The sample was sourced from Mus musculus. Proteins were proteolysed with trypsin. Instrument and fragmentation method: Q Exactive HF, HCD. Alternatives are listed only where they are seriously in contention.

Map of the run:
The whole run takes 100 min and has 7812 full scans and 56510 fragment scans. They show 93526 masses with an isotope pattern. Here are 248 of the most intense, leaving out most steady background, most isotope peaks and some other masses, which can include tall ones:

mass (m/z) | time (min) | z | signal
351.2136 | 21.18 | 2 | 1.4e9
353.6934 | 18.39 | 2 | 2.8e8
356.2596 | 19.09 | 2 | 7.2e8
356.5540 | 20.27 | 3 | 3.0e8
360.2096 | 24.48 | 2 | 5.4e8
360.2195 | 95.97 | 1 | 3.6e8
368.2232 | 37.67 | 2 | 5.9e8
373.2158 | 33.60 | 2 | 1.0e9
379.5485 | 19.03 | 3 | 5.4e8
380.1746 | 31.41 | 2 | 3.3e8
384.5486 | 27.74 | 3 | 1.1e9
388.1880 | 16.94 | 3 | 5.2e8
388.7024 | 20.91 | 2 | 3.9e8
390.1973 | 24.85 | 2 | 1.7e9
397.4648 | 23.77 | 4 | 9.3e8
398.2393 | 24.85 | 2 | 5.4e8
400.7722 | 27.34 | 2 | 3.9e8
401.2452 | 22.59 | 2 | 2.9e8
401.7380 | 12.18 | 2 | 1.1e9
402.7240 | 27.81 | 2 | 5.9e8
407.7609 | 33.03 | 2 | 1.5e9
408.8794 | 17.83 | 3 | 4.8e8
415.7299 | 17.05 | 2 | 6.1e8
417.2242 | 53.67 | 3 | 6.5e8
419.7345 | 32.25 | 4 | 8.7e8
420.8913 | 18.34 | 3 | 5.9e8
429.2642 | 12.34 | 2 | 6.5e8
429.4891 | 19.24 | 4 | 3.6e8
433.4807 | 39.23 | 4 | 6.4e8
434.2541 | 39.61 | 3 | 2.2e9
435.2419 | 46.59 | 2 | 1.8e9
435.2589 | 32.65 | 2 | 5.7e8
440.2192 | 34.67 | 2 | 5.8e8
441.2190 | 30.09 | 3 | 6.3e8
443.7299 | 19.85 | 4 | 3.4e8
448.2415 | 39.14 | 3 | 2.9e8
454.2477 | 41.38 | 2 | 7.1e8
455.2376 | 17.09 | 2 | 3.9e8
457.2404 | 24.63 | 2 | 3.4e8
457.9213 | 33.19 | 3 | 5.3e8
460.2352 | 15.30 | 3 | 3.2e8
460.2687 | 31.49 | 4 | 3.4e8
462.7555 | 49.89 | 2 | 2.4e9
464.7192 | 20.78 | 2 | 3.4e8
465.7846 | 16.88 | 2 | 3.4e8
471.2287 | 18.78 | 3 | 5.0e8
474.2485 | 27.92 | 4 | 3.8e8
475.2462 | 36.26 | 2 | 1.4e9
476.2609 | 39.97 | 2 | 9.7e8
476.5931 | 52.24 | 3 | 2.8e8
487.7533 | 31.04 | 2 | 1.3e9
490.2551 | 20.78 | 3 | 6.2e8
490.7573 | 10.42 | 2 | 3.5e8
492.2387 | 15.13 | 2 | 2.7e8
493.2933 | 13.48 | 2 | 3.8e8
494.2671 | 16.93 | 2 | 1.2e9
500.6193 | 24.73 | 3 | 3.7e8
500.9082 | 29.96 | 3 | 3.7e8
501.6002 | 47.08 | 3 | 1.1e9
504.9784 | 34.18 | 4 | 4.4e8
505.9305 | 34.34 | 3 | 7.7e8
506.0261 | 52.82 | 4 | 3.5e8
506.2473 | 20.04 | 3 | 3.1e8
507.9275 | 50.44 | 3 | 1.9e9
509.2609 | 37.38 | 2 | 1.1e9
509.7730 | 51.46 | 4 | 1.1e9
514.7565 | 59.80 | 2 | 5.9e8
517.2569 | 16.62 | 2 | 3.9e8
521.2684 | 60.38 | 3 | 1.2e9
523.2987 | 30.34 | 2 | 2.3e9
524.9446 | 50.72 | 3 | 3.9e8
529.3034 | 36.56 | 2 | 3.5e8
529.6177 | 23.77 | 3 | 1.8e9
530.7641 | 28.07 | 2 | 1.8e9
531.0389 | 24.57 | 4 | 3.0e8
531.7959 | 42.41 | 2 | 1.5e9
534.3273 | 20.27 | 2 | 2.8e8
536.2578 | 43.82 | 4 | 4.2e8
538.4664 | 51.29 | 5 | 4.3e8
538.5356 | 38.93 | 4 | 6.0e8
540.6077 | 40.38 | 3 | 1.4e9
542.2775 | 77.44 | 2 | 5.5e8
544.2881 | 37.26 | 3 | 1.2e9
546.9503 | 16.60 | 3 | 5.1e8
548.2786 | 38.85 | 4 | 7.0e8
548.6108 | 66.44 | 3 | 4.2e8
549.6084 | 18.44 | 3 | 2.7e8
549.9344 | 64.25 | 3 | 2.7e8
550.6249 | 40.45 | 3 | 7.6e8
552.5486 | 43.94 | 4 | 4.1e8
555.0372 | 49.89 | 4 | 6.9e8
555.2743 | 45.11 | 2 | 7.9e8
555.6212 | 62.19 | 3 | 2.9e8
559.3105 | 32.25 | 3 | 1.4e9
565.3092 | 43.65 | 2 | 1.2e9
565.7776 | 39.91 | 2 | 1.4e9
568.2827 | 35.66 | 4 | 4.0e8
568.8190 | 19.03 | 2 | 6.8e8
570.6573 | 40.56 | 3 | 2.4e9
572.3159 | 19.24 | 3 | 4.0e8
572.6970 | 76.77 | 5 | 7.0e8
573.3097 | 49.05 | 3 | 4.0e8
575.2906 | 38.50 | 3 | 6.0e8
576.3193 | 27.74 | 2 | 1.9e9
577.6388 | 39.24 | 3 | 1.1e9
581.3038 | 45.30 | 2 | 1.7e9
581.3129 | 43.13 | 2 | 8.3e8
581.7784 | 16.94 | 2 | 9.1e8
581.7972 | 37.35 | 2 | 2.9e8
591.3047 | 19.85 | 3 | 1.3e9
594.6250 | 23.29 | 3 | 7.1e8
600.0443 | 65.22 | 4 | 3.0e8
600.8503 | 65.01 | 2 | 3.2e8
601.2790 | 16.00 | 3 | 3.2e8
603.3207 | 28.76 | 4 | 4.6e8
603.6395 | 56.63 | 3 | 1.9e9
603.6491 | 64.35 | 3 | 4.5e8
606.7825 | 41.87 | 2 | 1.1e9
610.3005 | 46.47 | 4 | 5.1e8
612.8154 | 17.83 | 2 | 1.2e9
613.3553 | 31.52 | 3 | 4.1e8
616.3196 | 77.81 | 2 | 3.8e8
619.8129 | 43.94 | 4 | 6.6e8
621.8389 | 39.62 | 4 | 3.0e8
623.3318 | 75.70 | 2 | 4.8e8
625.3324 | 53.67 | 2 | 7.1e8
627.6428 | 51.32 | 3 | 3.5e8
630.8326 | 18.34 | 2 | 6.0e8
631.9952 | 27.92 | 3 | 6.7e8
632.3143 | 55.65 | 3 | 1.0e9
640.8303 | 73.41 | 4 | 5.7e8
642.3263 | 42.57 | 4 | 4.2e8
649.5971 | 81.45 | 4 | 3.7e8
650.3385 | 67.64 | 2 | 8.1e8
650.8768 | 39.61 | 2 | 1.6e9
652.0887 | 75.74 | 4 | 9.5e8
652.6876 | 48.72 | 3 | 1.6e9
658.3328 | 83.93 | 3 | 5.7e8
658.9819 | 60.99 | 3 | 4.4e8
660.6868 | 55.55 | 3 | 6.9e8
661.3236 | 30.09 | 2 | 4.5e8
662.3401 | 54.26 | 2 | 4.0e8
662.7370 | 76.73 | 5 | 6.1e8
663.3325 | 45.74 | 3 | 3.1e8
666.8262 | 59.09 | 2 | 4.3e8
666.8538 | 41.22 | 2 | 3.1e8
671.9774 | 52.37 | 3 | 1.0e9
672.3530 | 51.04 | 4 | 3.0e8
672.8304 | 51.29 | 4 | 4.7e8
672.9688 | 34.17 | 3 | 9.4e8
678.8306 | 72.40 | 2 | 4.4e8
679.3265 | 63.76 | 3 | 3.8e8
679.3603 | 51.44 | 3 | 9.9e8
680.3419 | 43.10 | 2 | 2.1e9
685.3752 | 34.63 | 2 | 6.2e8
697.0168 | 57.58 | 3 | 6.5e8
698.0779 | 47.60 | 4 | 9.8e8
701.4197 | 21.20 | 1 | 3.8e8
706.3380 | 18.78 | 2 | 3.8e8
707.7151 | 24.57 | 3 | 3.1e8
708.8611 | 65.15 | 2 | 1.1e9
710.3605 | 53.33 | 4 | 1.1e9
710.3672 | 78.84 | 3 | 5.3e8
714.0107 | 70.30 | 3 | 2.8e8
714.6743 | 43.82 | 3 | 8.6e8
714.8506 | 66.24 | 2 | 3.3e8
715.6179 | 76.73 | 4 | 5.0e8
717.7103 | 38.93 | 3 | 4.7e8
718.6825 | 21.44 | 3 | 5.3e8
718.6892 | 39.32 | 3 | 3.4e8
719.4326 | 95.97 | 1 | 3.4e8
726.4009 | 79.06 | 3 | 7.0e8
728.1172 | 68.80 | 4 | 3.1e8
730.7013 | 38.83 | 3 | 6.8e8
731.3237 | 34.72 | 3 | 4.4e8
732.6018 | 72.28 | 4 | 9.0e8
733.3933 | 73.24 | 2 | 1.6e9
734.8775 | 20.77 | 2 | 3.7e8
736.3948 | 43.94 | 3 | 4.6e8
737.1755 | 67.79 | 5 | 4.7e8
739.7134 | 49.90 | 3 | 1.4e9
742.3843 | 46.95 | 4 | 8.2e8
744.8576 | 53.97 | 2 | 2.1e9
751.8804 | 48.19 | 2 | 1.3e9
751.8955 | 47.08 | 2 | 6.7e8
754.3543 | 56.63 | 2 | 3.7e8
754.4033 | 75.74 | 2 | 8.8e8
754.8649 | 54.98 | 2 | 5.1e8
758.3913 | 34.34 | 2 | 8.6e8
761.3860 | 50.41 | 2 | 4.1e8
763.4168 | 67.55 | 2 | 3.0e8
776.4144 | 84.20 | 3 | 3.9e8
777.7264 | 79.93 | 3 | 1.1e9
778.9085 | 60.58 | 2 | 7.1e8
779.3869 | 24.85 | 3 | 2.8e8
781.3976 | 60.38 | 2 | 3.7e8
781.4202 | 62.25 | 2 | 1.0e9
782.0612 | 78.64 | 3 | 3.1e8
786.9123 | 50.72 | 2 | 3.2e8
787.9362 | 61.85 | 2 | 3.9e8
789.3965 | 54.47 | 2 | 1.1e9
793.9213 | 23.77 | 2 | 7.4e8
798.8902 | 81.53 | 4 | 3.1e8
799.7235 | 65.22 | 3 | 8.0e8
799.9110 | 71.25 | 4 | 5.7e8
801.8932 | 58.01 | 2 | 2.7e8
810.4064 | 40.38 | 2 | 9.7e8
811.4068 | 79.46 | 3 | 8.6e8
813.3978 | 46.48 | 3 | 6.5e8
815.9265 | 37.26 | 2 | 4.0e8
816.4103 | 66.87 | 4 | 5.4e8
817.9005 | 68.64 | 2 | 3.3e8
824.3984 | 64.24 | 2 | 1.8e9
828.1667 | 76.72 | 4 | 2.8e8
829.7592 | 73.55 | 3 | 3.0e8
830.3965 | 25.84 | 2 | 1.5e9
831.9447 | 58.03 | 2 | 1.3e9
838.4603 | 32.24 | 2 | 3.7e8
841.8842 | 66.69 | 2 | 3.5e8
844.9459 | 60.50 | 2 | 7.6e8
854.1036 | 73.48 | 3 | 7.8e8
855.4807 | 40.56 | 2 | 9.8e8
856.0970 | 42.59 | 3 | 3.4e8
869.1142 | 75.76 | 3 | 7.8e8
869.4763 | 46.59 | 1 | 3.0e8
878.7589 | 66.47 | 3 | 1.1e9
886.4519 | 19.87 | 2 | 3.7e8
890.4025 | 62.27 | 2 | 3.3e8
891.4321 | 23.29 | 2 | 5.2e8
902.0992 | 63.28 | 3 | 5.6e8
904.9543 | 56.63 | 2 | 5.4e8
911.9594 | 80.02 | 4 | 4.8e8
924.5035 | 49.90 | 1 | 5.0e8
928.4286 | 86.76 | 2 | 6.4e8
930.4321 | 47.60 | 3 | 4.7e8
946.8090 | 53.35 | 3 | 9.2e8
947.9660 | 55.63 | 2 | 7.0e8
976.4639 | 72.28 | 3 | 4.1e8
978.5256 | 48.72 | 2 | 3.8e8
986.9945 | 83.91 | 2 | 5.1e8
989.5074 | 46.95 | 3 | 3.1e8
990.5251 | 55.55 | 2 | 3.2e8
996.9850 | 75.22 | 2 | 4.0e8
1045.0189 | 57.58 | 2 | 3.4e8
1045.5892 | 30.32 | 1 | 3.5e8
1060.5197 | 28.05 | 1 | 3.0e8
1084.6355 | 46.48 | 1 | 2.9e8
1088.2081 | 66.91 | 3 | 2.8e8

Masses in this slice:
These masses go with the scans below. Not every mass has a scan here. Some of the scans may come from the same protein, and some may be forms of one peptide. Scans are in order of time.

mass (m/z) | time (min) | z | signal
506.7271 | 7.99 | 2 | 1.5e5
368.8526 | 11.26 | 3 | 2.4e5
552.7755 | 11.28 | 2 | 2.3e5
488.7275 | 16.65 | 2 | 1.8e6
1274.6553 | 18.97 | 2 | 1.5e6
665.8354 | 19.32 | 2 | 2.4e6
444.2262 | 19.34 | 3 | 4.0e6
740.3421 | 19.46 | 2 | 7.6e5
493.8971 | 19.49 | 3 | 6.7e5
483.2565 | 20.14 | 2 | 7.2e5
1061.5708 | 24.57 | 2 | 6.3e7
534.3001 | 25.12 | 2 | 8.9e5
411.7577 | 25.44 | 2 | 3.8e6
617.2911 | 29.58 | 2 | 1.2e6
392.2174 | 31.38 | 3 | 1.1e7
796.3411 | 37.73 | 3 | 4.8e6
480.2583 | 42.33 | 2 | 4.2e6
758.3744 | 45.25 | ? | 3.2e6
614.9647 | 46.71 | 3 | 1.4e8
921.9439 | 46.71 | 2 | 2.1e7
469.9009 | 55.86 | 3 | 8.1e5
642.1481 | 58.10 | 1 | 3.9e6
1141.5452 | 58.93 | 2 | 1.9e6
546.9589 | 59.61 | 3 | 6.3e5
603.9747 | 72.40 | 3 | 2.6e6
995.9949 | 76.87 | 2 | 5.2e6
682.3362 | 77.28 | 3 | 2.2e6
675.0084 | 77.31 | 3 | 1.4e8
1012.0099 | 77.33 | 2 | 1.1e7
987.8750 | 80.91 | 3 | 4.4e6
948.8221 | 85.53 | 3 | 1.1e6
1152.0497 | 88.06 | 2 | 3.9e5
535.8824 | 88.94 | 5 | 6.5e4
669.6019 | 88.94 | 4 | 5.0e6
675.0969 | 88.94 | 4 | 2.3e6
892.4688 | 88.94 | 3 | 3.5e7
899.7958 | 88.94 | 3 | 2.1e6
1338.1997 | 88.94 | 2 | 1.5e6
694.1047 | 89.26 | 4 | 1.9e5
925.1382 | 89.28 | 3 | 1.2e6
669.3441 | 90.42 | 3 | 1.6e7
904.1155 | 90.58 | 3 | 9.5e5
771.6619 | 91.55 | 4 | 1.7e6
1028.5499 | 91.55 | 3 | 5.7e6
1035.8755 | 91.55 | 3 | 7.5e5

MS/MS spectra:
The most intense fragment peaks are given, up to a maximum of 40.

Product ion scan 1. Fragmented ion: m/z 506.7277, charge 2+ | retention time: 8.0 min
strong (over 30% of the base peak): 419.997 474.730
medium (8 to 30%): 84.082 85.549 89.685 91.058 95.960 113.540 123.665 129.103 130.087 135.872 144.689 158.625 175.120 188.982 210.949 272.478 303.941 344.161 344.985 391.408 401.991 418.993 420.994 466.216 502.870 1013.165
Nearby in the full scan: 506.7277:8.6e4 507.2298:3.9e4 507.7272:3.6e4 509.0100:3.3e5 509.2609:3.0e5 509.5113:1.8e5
Interpretation: KDFEASC(cam)R
Reliability: 60%
Protein: Ubiquitin-associated and SH3 domain-containing protein A (Ubash3a, Q3V3E1), if the peptide is right
What each peak is:
- imm K-NH3, 84.082
- y1, 175.120

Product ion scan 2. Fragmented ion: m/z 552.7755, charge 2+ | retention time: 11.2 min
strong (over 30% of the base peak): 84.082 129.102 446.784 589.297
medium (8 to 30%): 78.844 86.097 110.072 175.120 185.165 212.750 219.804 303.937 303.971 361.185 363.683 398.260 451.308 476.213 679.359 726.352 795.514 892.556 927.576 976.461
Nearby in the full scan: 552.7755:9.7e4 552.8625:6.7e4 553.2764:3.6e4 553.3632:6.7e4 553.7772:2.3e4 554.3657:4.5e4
Interpretation: KSYHIDADR
Reliability: 99%
Protein: AMP deaminase 1 (Ampd1, Q3V1D3)
What each peak is:
- imm K-NH3, 84.082
- y5, 589.297
- y6, 726.352
- y3, 361.185
- y1, 175.120
- y8, 976.461
- y6++, 363.683
- imm L/I, 86.097
- y4, 476.213
- imm H, 110.072

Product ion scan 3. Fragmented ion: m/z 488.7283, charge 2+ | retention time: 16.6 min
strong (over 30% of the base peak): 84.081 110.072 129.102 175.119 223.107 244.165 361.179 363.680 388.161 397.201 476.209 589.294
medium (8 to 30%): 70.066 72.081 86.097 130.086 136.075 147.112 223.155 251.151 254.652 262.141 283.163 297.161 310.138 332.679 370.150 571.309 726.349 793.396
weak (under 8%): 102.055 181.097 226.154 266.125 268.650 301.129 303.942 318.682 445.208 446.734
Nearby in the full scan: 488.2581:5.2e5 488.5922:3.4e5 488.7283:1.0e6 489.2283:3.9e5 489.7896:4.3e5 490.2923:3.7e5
Relative to scan 2, the neutral mass is about 128.09 Da lighter. Recurring here: scan 2's y1, y3, y4, y5, y6 and y6++.
Interpretation: SYHIDADR
Reliability: 99%
Protein: AMP deaminase 1 (Ampd1, Q3V1D3)
What each peak is:
- y6++, 363.680
- imm H, 110.072
- y5, 589.294
- a2, 223.107
- y4, 476.209
- y1, 175.119
- y3, 361.179
- b3, 388.161
- imm L/I, 86.097
- b3-H2O, 370.150
- int(HI-CO), 223.155
- y6, 726.349
- int(HI), 251.151
- imm Y, 136.075
- y7++, 445.208
- int(YH), 301.129

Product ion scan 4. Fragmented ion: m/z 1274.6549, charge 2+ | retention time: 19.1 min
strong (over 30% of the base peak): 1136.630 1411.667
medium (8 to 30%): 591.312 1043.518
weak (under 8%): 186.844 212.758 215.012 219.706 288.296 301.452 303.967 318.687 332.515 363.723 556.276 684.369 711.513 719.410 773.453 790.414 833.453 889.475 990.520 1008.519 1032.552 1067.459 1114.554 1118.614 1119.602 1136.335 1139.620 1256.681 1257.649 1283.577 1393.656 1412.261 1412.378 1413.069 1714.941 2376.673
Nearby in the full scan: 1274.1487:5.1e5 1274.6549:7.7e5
Interpretation: no confident match

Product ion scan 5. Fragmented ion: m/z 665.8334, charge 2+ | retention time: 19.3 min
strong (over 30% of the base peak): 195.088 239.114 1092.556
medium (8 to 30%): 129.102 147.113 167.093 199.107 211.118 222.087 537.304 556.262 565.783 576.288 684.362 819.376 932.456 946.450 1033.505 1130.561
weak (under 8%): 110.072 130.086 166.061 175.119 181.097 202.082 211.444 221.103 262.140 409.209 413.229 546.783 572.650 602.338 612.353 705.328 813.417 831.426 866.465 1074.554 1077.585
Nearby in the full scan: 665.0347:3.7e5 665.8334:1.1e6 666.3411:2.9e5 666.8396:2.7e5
Interpretation: THPETLDKFDK
Reliability: 99%
Protein: Myoglobin (Mb, P04247)
What each peak is:
- b2, 239.114
- y9, 1092.556
- y1-H2O, 129.102
- a2, 211.118
- y1, 147.113
- int(PETLDK), 684.362
- y4, 537.304
- int(PETLD), 556.262
- y9++, 546.783
- y7, 866.465
- y9-H2O, 1074.554
- b2-H2O, 221.103
- imm H, 110.072
- y3, 409.209
- y1-NH3, 130.086
- y2, 262.140

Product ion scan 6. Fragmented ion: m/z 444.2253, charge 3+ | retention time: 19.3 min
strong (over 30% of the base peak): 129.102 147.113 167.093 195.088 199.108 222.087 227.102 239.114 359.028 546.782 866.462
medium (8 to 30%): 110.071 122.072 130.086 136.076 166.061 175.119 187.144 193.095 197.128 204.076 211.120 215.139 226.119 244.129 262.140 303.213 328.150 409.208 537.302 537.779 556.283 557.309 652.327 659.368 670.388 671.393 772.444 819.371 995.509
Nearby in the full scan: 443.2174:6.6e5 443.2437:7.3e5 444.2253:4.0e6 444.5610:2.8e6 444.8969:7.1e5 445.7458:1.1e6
The same neutral mass as scan 5, at another charge and at about the same time. Recurring here: scan 5's b2, y1, y2, y3, y4, y7 and y9++.
Interpretation: THPETLDKFDK
Reliability: 99%
Protein: Myoglobin (Mb, P04247)
What each peak is:
- b2, 239.114
- y1-H2O, 129.102
- y9++, 546.782
- y7, 866.462
- y1, 147.113
- imm H, 110.071
- y3, 409.208
- y5, 652.327
- y1-NH3, 130.086
- y8, 995.509
- a2, 211.120
- y2, 262.140
- y4, 537.302
- y9-H2O++, 537.779
- int(PET), 328.150
- y2-H2O, 244.129

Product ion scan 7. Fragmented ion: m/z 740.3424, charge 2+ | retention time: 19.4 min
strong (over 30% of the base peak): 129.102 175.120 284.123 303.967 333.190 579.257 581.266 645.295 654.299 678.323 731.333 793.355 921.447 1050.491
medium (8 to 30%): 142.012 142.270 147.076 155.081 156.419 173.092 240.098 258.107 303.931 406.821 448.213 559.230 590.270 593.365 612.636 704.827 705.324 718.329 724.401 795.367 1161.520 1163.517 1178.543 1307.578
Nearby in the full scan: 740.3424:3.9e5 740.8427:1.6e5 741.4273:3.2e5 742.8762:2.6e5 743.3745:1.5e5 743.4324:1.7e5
Interpretation: ATEQEKDVMDSAR
Reliability: 99%
Protein: Proteasome adapter and scaffold protein ECM29 (Ecpas, Q6PDI5)
What each peak is:
- y8, 921.447
- y7, 793.355
- y3, 333.190
- y9, 1050.491
- y1, 175.120
- y6, 678.323
- precursor-H2O++, 731.333
- y5, 579.257
- b3-H2O, 284.123
- y10-NH3++, 581.266
- y11-H2O++, 645.295
- y11++, 654.299
- int(EQ-H2O), 240.098
- b2, 173.092
- int(EQ), 258.107
- y12++ iso1, 705.324
- b2-H2O, 155.081
- y10, 1178.543
- y10-NH3, 1161.520
- y12++, 704.827
- y4, 448.213
- y11, 1307.578
- b5, 559.230

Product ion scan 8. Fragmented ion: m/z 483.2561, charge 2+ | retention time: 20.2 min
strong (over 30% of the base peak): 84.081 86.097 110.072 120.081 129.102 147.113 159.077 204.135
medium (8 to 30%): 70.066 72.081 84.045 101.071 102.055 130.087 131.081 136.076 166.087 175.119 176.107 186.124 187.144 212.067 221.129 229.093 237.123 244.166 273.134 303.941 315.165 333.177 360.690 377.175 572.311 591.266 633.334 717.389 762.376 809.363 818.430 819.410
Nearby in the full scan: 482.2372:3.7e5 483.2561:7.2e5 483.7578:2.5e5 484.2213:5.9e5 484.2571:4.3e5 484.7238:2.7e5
Interpretation: FTLRDEGK
Reliability: 99%
Protein: Eukaryotic peptide chain release factor GTP-binding subunit ERF3A (Gspt1, Q8R050) (or a close relative)
What each peak is:
- imm F, 120.081
- y1-H2O, 129.102
- imm L/I, 86.097
- imm K-NH3, 84.081
- y1, 147.113
- y2, 204.135
- y1-NH3, 130.087
- b5, 633.334
- a2, 221.129
- y3-H2O, 315.165
- y6, 717.389
- imm E-H2O, 84.045
- y3, 333.177
- imm E, 102.055
- b6, 762.376
- b7, 819.410
- y2-H2O, 186.124
- y7, 818.430

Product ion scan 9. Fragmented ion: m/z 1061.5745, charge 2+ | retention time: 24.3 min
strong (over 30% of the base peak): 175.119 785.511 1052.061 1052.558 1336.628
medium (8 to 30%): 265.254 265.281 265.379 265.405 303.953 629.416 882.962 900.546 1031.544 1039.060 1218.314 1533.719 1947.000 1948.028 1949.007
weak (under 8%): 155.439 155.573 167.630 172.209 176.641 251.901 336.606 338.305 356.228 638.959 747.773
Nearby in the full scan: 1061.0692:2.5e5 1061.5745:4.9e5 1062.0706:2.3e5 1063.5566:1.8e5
Interpretation: none found

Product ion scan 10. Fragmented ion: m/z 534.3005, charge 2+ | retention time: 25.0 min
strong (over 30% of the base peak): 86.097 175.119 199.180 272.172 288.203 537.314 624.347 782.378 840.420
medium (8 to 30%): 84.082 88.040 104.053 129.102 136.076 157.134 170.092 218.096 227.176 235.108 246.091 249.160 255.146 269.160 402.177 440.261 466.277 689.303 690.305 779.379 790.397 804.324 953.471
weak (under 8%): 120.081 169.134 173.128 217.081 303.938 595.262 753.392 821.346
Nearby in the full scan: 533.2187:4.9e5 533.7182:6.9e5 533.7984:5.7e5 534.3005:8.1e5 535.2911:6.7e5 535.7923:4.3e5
Interpretation: ILSESPPPAR isolated at M+1
Reliability: 90%
Protein: Tripartite motif-containing protein 72 (Trim72, Q1XH17)
What each peak is:
- imm L/I, 86.097
- y8, 840.420
- y5, 537.314
- a2, 199.180
- y6, 624.347
- y1, 175.119
- b2, 227.176
- y4, 440.261
- y5++, 269.160
- y7, 753.392

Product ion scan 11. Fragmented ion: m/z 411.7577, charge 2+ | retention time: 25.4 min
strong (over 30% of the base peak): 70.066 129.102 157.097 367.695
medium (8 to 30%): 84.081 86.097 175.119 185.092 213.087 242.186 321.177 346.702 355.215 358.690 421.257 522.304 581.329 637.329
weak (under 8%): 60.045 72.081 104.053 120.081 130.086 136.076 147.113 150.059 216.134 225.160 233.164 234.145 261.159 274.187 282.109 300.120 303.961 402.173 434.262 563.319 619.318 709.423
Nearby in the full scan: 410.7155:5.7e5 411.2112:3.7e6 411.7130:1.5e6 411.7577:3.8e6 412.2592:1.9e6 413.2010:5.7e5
Interpretation: LKFLSSK
Reliability: 99%
Protein: AMP deaminase 1 (Ampd1, Q3V1D3)
What each peak is:
- y1-H2O, 129.102
- imm L/I, 86.097
- y5, 581.329
- imm K-NH3, 84.081
- y3, 321.177
- y6++, 355.215
- b2, 242.186
- y6-NH3++, 346.702
- y4, 434.262
- imm S, 60.045
- y1, 147.113
- y2, 234.145
- y6, 709.423
- imm F, 120.081
- b2-NH3, 225.160
- y5-H2O, 563.319
- y1-NH3, 130.086
- y2-H2O, 216.134
Probably mixed in: SPDTFVR [z=2] - y1 175.119, b2 185.092, y2 274.187, b3 300.120, y3 421.257, y4 522.304, y5 637.329

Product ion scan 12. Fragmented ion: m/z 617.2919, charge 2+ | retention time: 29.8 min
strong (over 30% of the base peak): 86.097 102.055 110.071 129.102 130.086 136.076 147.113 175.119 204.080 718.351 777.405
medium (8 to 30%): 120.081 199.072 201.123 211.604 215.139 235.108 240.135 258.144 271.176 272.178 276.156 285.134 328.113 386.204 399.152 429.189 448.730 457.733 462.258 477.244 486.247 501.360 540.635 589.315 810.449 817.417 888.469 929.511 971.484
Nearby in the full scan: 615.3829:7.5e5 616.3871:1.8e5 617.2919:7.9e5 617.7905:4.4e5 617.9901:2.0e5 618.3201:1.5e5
Interpretation: DFGHTVDSVEK
Reliability: 98%
Protein: Spectrin beta chain, erythrocytic (Sptb, P15508)
What each peak is:
- y1-H2O, 129.102
- y1, 147.113
- imm H, 110.071
- imm E, 102.055
- y7, 777.405
- y1-NH3, 130.086
- y2-H2O, 258.144
- imm F, 120.081
- a2, 235.108
- y2, 276.156
- y9++, 486.247
- y8++, 457.733
- y4, 462.258
- y8-H2O++, 448.730
- y9-H2O++, 477.244
- y9, 971.484

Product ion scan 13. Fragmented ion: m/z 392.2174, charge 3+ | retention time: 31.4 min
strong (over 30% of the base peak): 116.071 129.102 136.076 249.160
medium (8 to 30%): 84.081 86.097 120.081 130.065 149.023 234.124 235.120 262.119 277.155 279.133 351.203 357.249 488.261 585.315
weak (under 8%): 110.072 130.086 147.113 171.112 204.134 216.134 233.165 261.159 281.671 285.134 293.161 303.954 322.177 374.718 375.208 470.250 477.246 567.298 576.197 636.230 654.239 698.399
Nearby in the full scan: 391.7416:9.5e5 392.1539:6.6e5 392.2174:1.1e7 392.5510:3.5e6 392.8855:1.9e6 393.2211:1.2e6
Interpretation: SKNFLPHFGK
Reliability: 99%
Protein: AMP deaminase 1 (Ampd1, Q3V1D3)
What each peak is:
- y1-H2O, 129.102
- imm L/I, 86.097
- y5, 585.315
- imm K-NH3, 84.081
- imm F, 120.081
- y3, 351.203
- y4, 488.261
- y1, 147.113
- y5++, 293.161
- imm H, 110.072
- b4, 477.246
- b2, 216.134
- y6, 698.399
- y2, 204.134
- y4-H2O, 470.250
- y1-NH3, 130.086

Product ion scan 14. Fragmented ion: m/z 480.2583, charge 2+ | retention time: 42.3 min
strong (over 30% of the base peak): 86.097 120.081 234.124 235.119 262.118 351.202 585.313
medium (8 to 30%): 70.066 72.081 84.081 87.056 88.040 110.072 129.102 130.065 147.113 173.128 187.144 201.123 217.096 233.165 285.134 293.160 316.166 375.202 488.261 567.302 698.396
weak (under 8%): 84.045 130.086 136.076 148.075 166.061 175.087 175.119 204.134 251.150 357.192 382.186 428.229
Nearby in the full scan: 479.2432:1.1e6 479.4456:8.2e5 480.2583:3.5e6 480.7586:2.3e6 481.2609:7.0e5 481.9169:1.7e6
Against scan 13, this peptide measures about 215.13 Da lighter. The peaks in common include that scan's y1, y2, y3, y4, y5, y5++ and y6. Shifted by that mass: that scan's b4 to 262.118 (b2 here).
Interpretation: NFLPHFGK
Reliability: 99%
Protein: AMP deaminase 1 (Ampd1, Q3V1D3)
What each peak is:
- a2, 234.124
- imm F, 120.081
- imm L/I, 86.097
- y5, 585.313
- int(PH), 235.119
- b2, 262.118
- y3, 351.202
- y4, 488.261
- imm H, 110.072
- b3, 375.202
- y6, 698.396
- y1-H2O, 129.102
- imm P, 70.066
- y1, 147.113
- int(HF), 285.134
- a1, 87.056
- y5++, 293.160
- imm K-NH3, 84.081
- int(PHF), 382.186
- b3-H2O, 357.192
- y1-NH3, 130.086
- y2, 204.134

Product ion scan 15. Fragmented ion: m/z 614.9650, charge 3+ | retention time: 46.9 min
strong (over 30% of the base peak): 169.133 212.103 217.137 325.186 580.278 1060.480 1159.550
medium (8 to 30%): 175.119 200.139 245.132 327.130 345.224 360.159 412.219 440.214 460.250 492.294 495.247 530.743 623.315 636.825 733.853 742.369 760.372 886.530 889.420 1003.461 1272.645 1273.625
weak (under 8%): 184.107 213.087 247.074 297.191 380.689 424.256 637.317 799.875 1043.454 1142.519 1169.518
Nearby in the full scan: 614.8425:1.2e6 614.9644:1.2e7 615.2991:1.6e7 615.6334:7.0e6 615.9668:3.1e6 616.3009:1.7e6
Interpretation: IMDPNIVGNEHYDVAR
Reliability: 99%
Protein: ATP synthase F(1) complex catalytic subunit beta, mitochondrial (Atp5f1b, P56480)
What each peak is:
- y9, 1060.480
- y10, 1159.550
- a2, 217.137
- int(PN), 212.103
- int(PNI), 325.186
- y10++, 580.278
- y3, 345.224
- y6, 760.372
- int(DPN), 327.130
- y13++, 742.369
- y5, 623.315
- y9++, 530.743
- int(DPNI), 440.214
- y8, 1003.461
- b2, 245.132
- y4, 460.250
- y11, 1272.645
- y1, 175.119
- y7, 889.420
- y11++, 636.825
- b3, 360.159
- y13+++, 495.247
- y13-NH3++, 733.853
- int(DP), 213.087
- y6++, 380.689
- y10-NH3, 1142.519
- int(PNIV), 424.256
- y9-NH3, 1043.454
- y14++, 799.875
- int(PN-CO), 184.107
- int(MD), 247.074

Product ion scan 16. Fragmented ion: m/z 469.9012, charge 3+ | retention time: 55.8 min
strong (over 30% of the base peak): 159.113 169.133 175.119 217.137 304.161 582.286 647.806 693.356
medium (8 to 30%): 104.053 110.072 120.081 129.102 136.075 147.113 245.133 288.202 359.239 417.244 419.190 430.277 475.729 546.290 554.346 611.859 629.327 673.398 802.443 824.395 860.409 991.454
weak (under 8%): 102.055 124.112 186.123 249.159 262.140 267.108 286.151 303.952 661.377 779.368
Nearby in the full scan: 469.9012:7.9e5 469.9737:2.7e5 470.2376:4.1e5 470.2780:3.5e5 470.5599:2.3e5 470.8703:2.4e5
Interpretation: IMNVIGEPIDER with a sodium ion in place of a proton (+21.982 Da); the site is not settled
Reliability: 90%
Protein: ATP synthase F(1) complex catalytic subunit beta, mitochondrial (Atp5f1b, P56480)
What each peak is:
- y2, 304.161
- a2, 217.137
- y1, 175.119
- y10++, 582.286
- y11++, 647.806
- b2, 245.133
- y5, 629.327
- y3, 419.190
- y8++, 475.729
- imm M, 104.053
- b7, 779.368
- y2-H2O, 286.151
- imm E, 102.055

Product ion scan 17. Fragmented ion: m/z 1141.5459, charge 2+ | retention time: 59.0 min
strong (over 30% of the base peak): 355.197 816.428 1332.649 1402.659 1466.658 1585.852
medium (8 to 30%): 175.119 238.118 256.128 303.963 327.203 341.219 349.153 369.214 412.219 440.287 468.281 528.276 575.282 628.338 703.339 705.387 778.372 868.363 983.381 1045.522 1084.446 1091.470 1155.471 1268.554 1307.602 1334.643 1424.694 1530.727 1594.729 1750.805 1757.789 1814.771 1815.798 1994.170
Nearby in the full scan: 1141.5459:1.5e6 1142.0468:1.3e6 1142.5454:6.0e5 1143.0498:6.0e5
Interpretation: IPSAVGYQPTLATDMGTM(ox)QER
Reliability: 55%
Next best: IPSAVGYQPTLATDM(ox)GTMQER (45%)
The doubt is over which residue is modified.
Protein: ATP synthase F(1) complex catalytic subunit beta, mitochondrial (Atp5f1b, P56480)
What each peak is for the first candidate:
- y13, 1466.658
- y13-CH4SO, 1402.659
- int(PSAV), 355.197
- b8, 816.428
- y16, 1814.771
- y16-CH4SO, 1750.805
- b5, 468.281
- y10, 1155.471
- y1, 175.119
- b4, 369.214
- a5, 440.287
- int(PSAVGY), 575.282
- int(PSA-H2O), 238.118
- y7, 868.363
- y14, 1594.729
- y9, 1084.446
- y14-CH4SO, 1530.727
- int(PSAVG), 412.219
- y10-CH4SO, 1091.470
- int(PSA), 256.128
- y15, 1757.789
- y11, 1268.554
- a4, 341.219
- int(GYQ), 349.153
- y8, 983.381

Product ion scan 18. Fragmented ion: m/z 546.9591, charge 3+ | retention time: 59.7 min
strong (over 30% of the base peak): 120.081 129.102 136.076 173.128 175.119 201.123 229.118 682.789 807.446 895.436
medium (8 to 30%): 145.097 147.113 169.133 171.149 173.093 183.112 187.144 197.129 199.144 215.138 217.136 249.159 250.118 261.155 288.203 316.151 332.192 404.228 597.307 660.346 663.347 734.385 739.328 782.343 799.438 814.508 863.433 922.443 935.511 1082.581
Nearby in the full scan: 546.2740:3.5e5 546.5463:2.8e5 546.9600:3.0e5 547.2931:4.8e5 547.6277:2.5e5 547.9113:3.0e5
Interpretation: SLDLQFGAPGHVELR
Reliability: 99%
Protein: Obscurin-like protein 1 (Obsl1, D3YYU8)
What each peak is:
- b2, 201.123
- a2, 173.128
- y7, 807.446
- imm F, 120.081
- int(LD), 229.118
- y1, 175.119
- b3, 316.151
- y7++, 404.228
- y9, 935.511
- y10, 1082.581
- y2, 288.203
- b2-H2O, 183.112
- y11-NH3++, 597.307

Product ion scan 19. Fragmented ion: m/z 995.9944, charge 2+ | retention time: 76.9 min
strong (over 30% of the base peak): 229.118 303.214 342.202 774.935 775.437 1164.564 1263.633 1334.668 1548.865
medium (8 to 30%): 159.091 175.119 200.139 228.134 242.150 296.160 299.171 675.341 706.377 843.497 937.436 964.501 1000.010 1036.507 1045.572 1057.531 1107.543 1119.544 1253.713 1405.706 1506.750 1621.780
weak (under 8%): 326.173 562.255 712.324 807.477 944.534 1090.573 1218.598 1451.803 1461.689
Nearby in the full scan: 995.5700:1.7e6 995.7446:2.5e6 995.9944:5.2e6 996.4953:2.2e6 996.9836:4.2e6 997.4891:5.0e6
Interpretation: no confident match
Several fragments fit a peptide of similar m/z: GTGGVDTAAVGAVFDISNADR [z=2] - y1 175.119, y5 562.255, y6 675.341, y8 937.436, y9 1036.507, y10 1107.543, y11 1164.564, y12 1263.633, y13 1334.668, y14 1405.706, y15 1506.750, y16 1621.780

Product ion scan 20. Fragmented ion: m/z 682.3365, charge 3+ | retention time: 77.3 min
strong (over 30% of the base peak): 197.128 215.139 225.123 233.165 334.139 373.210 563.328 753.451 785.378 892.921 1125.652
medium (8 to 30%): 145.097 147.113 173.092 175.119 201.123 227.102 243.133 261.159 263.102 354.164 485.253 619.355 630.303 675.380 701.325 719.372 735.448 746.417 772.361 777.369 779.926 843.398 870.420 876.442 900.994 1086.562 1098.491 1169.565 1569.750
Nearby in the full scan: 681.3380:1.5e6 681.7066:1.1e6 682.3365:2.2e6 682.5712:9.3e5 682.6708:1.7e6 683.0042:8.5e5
Interpretation: FLSQPFQVAEVFTGHMGK plus a sodium ion in place of a proton (+21.982 Da), site not determined
Reliability: 40%
Protein: ATP synthase F(1) complex catalytic subunit beta, mitochondrial (Atp5f1b, P56480), if the peptide is right
What each peak is:
- a2, 233.165
- y16++, 892.921
- y14++, 785.378
- y7, 777.369
- b10, 1169.565
- b2, 261.159
- y10, 1098.491
- y1, 147.113
- y6, 630.303
- y8, 876.442
- y14, 1569.750

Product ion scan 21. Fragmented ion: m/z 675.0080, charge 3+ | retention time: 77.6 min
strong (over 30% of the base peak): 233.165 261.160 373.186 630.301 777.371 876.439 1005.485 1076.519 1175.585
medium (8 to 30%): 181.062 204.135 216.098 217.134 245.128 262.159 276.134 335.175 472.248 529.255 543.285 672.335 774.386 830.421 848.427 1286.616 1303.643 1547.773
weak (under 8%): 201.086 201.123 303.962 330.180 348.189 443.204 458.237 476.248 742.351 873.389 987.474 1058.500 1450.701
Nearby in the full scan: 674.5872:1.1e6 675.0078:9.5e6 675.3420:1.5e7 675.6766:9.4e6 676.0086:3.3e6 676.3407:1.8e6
Interpretation: FLSQPFQVAEVFTGHMGK
Reliability: 99%
Protein: ATP synthase F(1) complex catalytic subunit beta, mitochondrial (Atp5f1b, P56480)
What each peak is:
- a2, 233.165
- y10, 1076.519
- int(QPF), 373.186
- y7, 777.371
- b2, 261.160
- y9, 1005.485
- y11, 1175.585
- y8, 876.439
- y6, 630.301
- y14++, 774.386
- int(PF-CO), 217.134
- int(PF), 245.128
- int(SQ), 216.098
- y5, 529.255
- y14, 1547.773
- y3, 335.175
- y12, 1303.643
- y12-NH3, 1286.616
- int(PFQVAE), 672.335
- int(FQ), 276.134
- y2, 204.135
- b7, 848.427
- b7-H2O, 830.421
- y10-H2O, 1058.500
- int(AE), 201.086
- y9-H2O, 987.474
- b3-H2O, 330.180
- b4-H2O, 458.237
- int(LS), 201.123
- b4, 476.248
- b3, 348.189
- int(FTGH), 443.204
- y13, 1450.701

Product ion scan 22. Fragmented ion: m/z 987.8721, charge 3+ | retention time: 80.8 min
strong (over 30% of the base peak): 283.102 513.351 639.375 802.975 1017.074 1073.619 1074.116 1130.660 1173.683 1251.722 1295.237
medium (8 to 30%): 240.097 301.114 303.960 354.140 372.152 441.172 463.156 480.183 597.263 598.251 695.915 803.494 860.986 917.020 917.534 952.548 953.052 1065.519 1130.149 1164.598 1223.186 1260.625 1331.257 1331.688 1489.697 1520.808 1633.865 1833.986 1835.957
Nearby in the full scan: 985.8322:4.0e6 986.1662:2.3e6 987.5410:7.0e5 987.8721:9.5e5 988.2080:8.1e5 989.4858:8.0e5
Interpretation: unassigned

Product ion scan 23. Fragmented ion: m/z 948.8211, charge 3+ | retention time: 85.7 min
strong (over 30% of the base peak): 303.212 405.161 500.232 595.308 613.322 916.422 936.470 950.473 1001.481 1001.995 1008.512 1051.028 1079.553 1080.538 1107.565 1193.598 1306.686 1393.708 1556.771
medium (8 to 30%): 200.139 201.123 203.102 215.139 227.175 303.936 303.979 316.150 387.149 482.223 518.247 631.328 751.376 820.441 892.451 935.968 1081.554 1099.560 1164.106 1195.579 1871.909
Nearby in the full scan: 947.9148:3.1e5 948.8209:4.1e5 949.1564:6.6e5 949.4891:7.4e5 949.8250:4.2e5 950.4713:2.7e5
Interpretation: TTSDLLLVMSNLYSLNAGSLTMSEKR
Reliability: 99%
Protein: UTP--glucose-1-phosphate uridylyltransferase (Ugp2, Q91ZJ5)
What each peak is:
- y13, 1393.708
- y11, 1193.598
- y9, 1008.512
- y14, 1556.771
- y20++, 1107.565
- y10, 1079.553
- y18++, 1001.481
- b6-H2O, 613.322
- b4, 405.161
- b5-H2O, 500.232
- y19++, 1051.028
- y12, 1306.686
- y17++ iso1, 936.470
- y2, 303.212
- int(SDL), 316.150
- y6, 751.376
- b5, 518.247
- b2, 203.102
- y17++, 935.968
- b6, 631.328
- y21++, 1164.106
- y16++, 892.451
- b4-H2O, 387.149
- int(SL), 201.123
- int(LT), 215.139
- int(LL), 227.175

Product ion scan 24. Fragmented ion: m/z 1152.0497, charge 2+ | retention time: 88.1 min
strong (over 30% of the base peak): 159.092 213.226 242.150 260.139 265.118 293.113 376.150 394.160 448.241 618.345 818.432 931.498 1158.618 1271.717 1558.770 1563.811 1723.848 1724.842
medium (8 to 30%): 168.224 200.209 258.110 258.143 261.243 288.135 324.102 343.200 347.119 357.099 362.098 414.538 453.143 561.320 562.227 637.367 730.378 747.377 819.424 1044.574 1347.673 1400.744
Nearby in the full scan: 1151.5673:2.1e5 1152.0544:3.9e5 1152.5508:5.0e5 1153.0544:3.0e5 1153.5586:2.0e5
Interpretation: YETWC(cam)YELNLIAEGLKATE
Reliability: 99%
Protein: AMP deaminase 1 (Ampd1, Q3V1D3)
What each peak is:
- y8, 818.432
- b2, 293.113
- y14, 1563.811
- y6, 618.345
- b3, 394.160
- y9, 931.498
- y15 iso1, 1724.842
- y4, 448.241
- y12, 1271.717
- imm W, 159.092
- y15, 1723.848
- y11, 1158.618
- int(TW-CO), 260.139
- a2, 265.118
- b3-H2O, 376.150
- int(C(cam)YE), 453.143
- int(TW), 288.135
- y10, 1044.574
- int(C(cam)Y), 324.102
- y7, 747.377
- y13, 1400.744
- y5, 561.320
- b4-H2O, 562.227

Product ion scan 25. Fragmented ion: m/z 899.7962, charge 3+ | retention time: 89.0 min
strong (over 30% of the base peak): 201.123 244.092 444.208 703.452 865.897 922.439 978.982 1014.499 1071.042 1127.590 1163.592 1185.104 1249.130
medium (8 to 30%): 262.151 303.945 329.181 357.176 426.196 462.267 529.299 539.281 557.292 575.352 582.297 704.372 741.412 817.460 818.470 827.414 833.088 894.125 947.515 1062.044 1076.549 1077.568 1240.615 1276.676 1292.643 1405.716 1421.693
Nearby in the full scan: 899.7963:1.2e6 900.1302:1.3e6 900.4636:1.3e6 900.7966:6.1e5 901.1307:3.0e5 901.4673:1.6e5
Interpretation: SLQDIIAILGMDELSEEDKLTVSR plus a sodium ion in place of a proton (+21.982 Da), site not determined
Reliability: 90%
Protein: ATP synthase F(1) complex catalytic subunit beta, mitochondrial (Atp5f1b, P56480)
What each peak is:
- y19++, 1071.042
- y18++, 1014.499
- b4, 444.208
- y21++, 1185.104
- int(QD), 244.092
- y6, 703.452
- y16++, 922.439
- y22++, 1249.130
- b2, 201.123
- y20++, 1127.590
- y15++, 865.897
- y10, 1163.592
- y17++, 978.982
- b5, 557.292
- int(LQD), 357.176
- y5, 575.352
- y4, 462.267
- y8, 947.515
- y7, 818.470
- b3, 329.181
- a5, 529.299
- y22-NH3++, 1240.615
- b5-H2O, 539.281
- y22+++, 833.088
- y9, 1076.549
- y12, 1405.716
- b13, 1421.693
- y19-H2O++, 1062.044
- b4-H2O, 426.196
- y10++, 582.297
- precursor-NH3+++, 894.125
- b12, 1292.643
- y11, 1276.676
- b7, 741.412
- y2, 262.151

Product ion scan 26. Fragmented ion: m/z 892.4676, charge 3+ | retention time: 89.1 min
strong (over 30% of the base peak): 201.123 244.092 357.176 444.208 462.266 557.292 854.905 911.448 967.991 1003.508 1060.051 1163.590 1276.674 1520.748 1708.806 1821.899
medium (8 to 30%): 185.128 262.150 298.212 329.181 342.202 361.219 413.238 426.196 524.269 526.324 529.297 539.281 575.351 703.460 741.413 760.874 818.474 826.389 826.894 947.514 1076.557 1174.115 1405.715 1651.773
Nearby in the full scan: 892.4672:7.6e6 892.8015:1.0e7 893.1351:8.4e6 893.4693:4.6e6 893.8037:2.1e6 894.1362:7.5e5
Against scan 25, this peptide measures about 21.99 Da lighter. The peaks in common include scan 25's y4, y5, y7, y8, y9, y10, y11 and y12. Moved by the same mass, divided by the ion's charge: that scan's y15++ to 854.905, y16++ to 911.448, y17++ to 967.991, y18++ to 1003.508, y19++ to 1060.051.
Interpretation: SLQDIIAILGMDELSEEDKLTVSR
Reliability: 99%
Protein: ATP synthase F(1) complex catalytic subunit beta, mitochondrial (Atp5f1b, P56480)
What each peak is:
- y10, 1163.590
- y15++, 854.905
- y18++, 1003.508
- y16++, 911.448
- b4, 444.208
- y19++, 1060.051
- y15, 1708.806
- int(QD), 244.092
- y17++, 967.991
- y11, 1276.674
- int(LQD), 357.176
- y4, 462.266
- y13, 1520.748
- b5, 557.292
- b2, 201.123
- y16, 1821.899
- int(IIA), 298.212
- y12, 1405.715
- y9, 1076.557
- int(DIIA), 413.238
- a5, 529.297
- y8, 947.514
- b3, 329.181
- b5-H2O, 539.281
- y5, 575.351
- b4-H2O, 426.196
- y2, 262.150
- y7, 818.474
- b7, 741.413
- int(IA), 185.128
- y21++, 1174.115
- y14++ iso1, 826.894
- y14, 1651.773
- int(DII), 342.202
- y14++, 826.389
- y13++, 760.874
- y3, 361.219

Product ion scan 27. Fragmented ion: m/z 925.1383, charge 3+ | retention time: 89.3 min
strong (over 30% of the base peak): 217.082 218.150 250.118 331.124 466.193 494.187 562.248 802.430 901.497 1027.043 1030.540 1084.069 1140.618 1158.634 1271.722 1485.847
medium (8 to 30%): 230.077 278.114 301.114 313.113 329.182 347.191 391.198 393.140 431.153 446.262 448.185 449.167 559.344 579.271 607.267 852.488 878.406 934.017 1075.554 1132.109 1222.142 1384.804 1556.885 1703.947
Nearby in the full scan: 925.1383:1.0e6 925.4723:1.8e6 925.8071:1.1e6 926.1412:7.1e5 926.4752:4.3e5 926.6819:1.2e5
Interpretation: TDNYINGEYFATIIKEVGADLVEAK
Reliability: 99%
Protein: AMP deaminase 1 (Ampd1, Q3V1D3)
What each peak is:
- b3, 331.124
- y20++, 1084.069
- b4, 494.187
- a4, 466.193
- y12, 1271.722
- y11, 1158.634
- y21++, 1140.618
- y8, 802.430
- int(NY-CO), 250.118
- y10, 1030.540
- b2, 217.082
- y19++, 1027.043
- y2, 218.150
- y14, 1485.847
- y9, 901.497
- y3-H2O, 329.182
- y5, 559.344
- y3, 347.191
- y13, 1384.804
- y15, 1556.885
- int(NY), 278.114
- y17++, 934.017
- y20-NH3++, 1075.554
- int(DN), 230.077
- int(NGE), 301.114
- int(NYI), 391.198
- b5, 607.267
- y4, 446.262
- b3-H2O, 313.113
- y16, 1703.947
- y22++, 1222.142
- y16++, 852.488
- int(DNY), 393.140

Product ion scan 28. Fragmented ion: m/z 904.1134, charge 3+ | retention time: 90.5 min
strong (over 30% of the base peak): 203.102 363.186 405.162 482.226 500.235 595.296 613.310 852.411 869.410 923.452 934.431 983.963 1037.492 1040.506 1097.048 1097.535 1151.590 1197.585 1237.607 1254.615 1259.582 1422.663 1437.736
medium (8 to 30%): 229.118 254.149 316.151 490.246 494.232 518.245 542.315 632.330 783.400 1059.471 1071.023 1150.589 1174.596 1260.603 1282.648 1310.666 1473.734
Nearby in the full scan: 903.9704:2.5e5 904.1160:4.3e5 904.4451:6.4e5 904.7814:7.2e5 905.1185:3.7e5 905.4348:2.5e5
Interpretation: unassigned

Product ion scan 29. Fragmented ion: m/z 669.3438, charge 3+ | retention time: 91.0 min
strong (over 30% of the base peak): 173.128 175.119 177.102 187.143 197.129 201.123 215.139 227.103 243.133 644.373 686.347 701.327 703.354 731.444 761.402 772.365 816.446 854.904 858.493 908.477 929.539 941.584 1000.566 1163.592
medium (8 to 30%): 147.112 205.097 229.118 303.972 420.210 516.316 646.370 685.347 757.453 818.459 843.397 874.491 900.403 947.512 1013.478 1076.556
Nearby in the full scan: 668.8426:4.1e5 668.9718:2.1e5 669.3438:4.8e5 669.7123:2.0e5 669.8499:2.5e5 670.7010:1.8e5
Compared with scan 26, this peptide measures about 669.37 Da lighter. The peaks in common include scan 26's y8, y9, y10 and y15++.
Interpretation: AILGMDELSEEDKLTVSR
Reliability: 90%
Protein: ATP synthase F(1) complex catalytic subunit beta, mitochondrial (Atp5f1b, P56480)
What each peak is:
- y15++, 854.904
- y10, 1163.592
- y12++, 703.354
- y1, 175.119
- y9, 1076.556
- y8, 947.512

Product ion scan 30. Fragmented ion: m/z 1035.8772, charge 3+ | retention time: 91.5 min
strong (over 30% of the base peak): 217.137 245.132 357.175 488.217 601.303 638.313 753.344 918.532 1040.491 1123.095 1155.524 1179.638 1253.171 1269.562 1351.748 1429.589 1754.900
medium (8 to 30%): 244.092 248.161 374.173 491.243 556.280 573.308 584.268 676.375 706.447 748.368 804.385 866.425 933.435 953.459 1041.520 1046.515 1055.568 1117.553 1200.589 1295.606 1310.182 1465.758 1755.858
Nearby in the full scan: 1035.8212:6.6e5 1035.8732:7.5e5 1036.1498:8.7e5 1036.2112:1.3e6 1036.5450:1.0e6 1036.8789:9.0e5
Interpretation: MLENIFLPVFEATINPQAHPDLSVFLK, carrying a sodium ion in place of a proton (+21.982 Da) at an undetermined site
Reliability: 40%
Protein: AMP deaminase 1 (Ampd1, Q3V1D3), if the peptide is right
What each peak is:
- y20++, 1123.095
- a2, 217.137
- y8, 918.532
- b2, 245.132
- y22++, 1253.171
- b5, 601.303
- b4, 488.217
- y12, 1351.748
- int(LEN), 357.175
- y21++, 1179.638
- b15, 1754.900
- b21++, 1200.589
- a5, 573.308
- b5-NH3, 584.268
- y12++, 676.375
- b3, 374.173
- y13, 1465.758
- y6, 706.447
- int(EN), 244.092
- y9, 1055.568
- b6, 748.368

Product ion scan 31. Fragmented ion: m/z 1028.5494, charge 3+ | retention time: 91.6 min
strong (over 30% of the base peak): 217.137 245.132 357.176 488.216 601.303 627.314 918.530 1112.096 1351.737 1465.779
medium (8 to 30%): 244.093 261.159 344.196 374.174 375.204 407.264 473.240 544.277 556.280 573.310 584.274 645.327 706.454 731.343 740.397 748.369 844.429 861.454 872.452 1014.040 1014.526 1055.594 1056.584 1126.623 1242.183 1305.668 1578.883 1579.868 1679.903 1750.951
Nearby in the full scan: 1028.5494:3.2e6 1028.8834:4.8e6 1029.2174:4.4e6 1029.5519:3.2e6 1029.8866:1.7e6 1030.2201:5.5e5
Interpretation: MLENIFLPVFEATINPQAHPDLSVFLK
Reliability: 99%
Protein: AMP deaminase 1 (Ampd1, Q3V1D3)
What each peak is:
- y12, 1351.737
- y13, 1465.779
- y8, 918.530
- y20++, 1112.096
- a2, 217.137
- b5, 601.303
- b4, 488.216
- b2, 245.132
- int(LEN), 357.176
- int(PVFE), 473.240
- y9, 1055.594
- int(PVFEA), 544.277
- b6, 748.369
- b3, 374.174
- a5, 573.310
- b6-NH3, 731.343
- int(PVFEAT), 645.327
- b5-NH3, 584.274
- y15, 1679.903
- y16, 1750.951
- y14, 1578.883
- y10, 1126.623
- y22++, 1242.183
- y3, 407.264
- int(EN), 244.093
- y18++, 1014.040
- int(NIF), 375.204
- b7-NH3, 844.429
- int(IF), 261.159
- int(PVF), 344.196
- b7, 861.454
- y6, 706.454

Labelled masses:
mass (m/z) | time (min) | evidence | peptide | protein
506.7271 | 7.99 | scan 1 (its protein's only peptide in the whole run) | KDFEASC(cam)R (uncertain) | Ubash3a, if the peptide is right (rests on one peptide)
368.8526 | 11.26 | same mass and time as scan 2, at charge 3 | KSYHIDADR | Ampd1
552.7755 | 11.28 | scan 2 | KSYHIDADR | Ampd1
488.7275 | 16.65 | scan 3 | SYHIDADR | Ampd1
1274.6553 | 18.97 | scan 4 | not assigned | -
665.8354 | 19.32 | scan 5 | THPETLDKFDK | Mb
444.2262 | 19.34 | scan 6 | THPETLDKFDK | Mb
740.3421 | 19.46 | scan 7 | ATEQEKDVMDSAR | Ecpas
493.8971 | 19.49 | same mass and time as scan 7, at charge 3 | ATEQEKDVMDSAR | Ecpas
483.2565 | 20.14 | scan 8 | FTLRDEGK | Gspt1 (or a close relative)
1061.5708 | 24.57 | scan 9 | not assigned | -
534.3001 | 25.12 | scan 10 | ILSESPPPAR isolated at M+1 | Trim72
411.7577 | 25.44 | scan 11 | LKFLSSK | Ampd1
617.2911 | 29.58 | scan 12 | DFGHTVDSVEK | Sptb
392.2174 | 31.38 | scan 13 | SKNFLPHFGK | Ampd1
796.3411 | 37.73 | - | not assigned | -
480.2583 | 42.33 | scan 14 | NFLPHFGK | Ampd1
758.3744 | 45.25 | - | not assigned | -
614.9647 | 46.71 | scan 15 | IMDPNIVGNEHYDVAR | Atp5f1b
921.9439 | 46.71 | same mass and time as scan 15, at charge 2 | IMDPNIVGNEHYDVAR | Atp5f1b
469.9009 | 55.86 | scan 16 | IMNVIGEPIDER and a sodium ion in place of a proton (+21.982 Da), position not fixed by the fragments | Atp5f1b
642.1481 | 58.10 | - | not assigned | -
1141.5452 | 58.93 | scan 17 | IPSAVGYQPTLATDMGTM(ox)QER (site uncertain) | Atp5f1b
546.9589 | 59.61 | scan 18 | SLDLQFGAPGHVELR | Obsl1
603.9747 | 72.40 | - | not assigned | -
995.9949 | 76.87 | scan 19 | not assigned | -
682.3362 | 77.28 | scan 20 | FLSQPFQVAEVFTGHMGK plus a sodium ion in place of a proton (+21.982 Da), site not determined (only a guess) | Atp5f1b, if the peptide is right
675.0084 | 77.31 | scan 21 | FLSQPFQVAEVFTGHMGK | Atp5f1b
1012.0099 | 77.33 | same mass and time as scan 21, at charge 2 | FLSQPFQVAEVFTGHMGK | Atp5f1b
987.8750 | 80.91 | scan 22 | not assigned | -
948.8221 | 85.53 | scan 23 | TTSDLLLVMSNLYSLNAGSLTMSEKR | Ugp2
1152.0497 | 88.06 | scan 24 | YETWC(cam)YELNLIAEGLKATE | Ampd1
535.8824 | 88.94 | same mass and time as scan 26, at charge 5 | SLQDIIAILGMDELSEEDKLTVSR | Atp5f1b
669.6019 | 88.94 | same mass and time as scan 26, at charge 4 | SLQDIIAILGMDELSEEDKLTVSR | Atp5f1b
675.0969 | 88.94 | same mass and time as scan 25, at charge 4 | SLQDIIAILGMDELSEEDKLTVSR plus a sodium ion in place of a proton (+21.982 Da), site not determined | Atp5f1b
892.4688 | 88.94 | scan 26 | SLQDIIAILGMDELSEEDKLTVSR | Atp5f1b
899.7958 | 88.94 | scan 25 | SLQDIIAILGMDELSEEDKLTVSR + a sodium ion in place of a proton (+21.982 Da) (site open) | Atp5f1b
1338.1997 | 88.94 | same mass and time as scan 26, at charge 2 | SLQDIIAILGMDELSEEDKLTVSR | Atp5f1b
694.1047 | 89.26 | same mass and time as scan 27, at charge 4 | TDNYINGEYFATIIKEVGADLVEAK | Ampd1
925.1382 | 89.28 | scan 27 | TDNYINGEYFATIIKEVGADLVEAK | Ampd1
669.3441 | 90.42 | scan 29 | AILGMDELSEEDKLTVSR | Atp5f1b
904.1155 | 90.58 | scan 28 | not assigned | -
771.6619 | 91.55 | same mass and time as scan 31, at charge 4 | MLENIFLPVFEATINPQAHPDLSVFLK | Ampd1
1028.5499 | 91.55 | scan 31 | MLENIFLPVFEATINPQAHPDLSVFLK | Ampd1
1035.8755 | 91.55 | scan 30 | MLENIFLPVFEATINPQAHPDLSVFLK + a sodium ion in place of a proton (+21.982 Da) (site open) (only a guess) | Ampd1, if the peptide is right

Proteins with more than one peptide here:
- Scans 2, 3, 11, 13, 14, 24, 27 and 31: 8 peptides of AMP deaminase 1 (Ampd1, Q3V1D3). These scans cover residues 262-268, 319-327, 392-416, 466-502 and 727-745 of its 745 residues. Scan 30 may belong here too.
- Scans 15, 16, 17, 21, 25, 26 and 29: 6 peptides of ATP synthase F(1) complex catalytic subunit beta, mitochondrial (Atp5f1b, P56480). These scans cover residues 144-155, 325-345, 407-422, 433-456 and 463-480 of its 529 residues. Scan 20 may belong here too.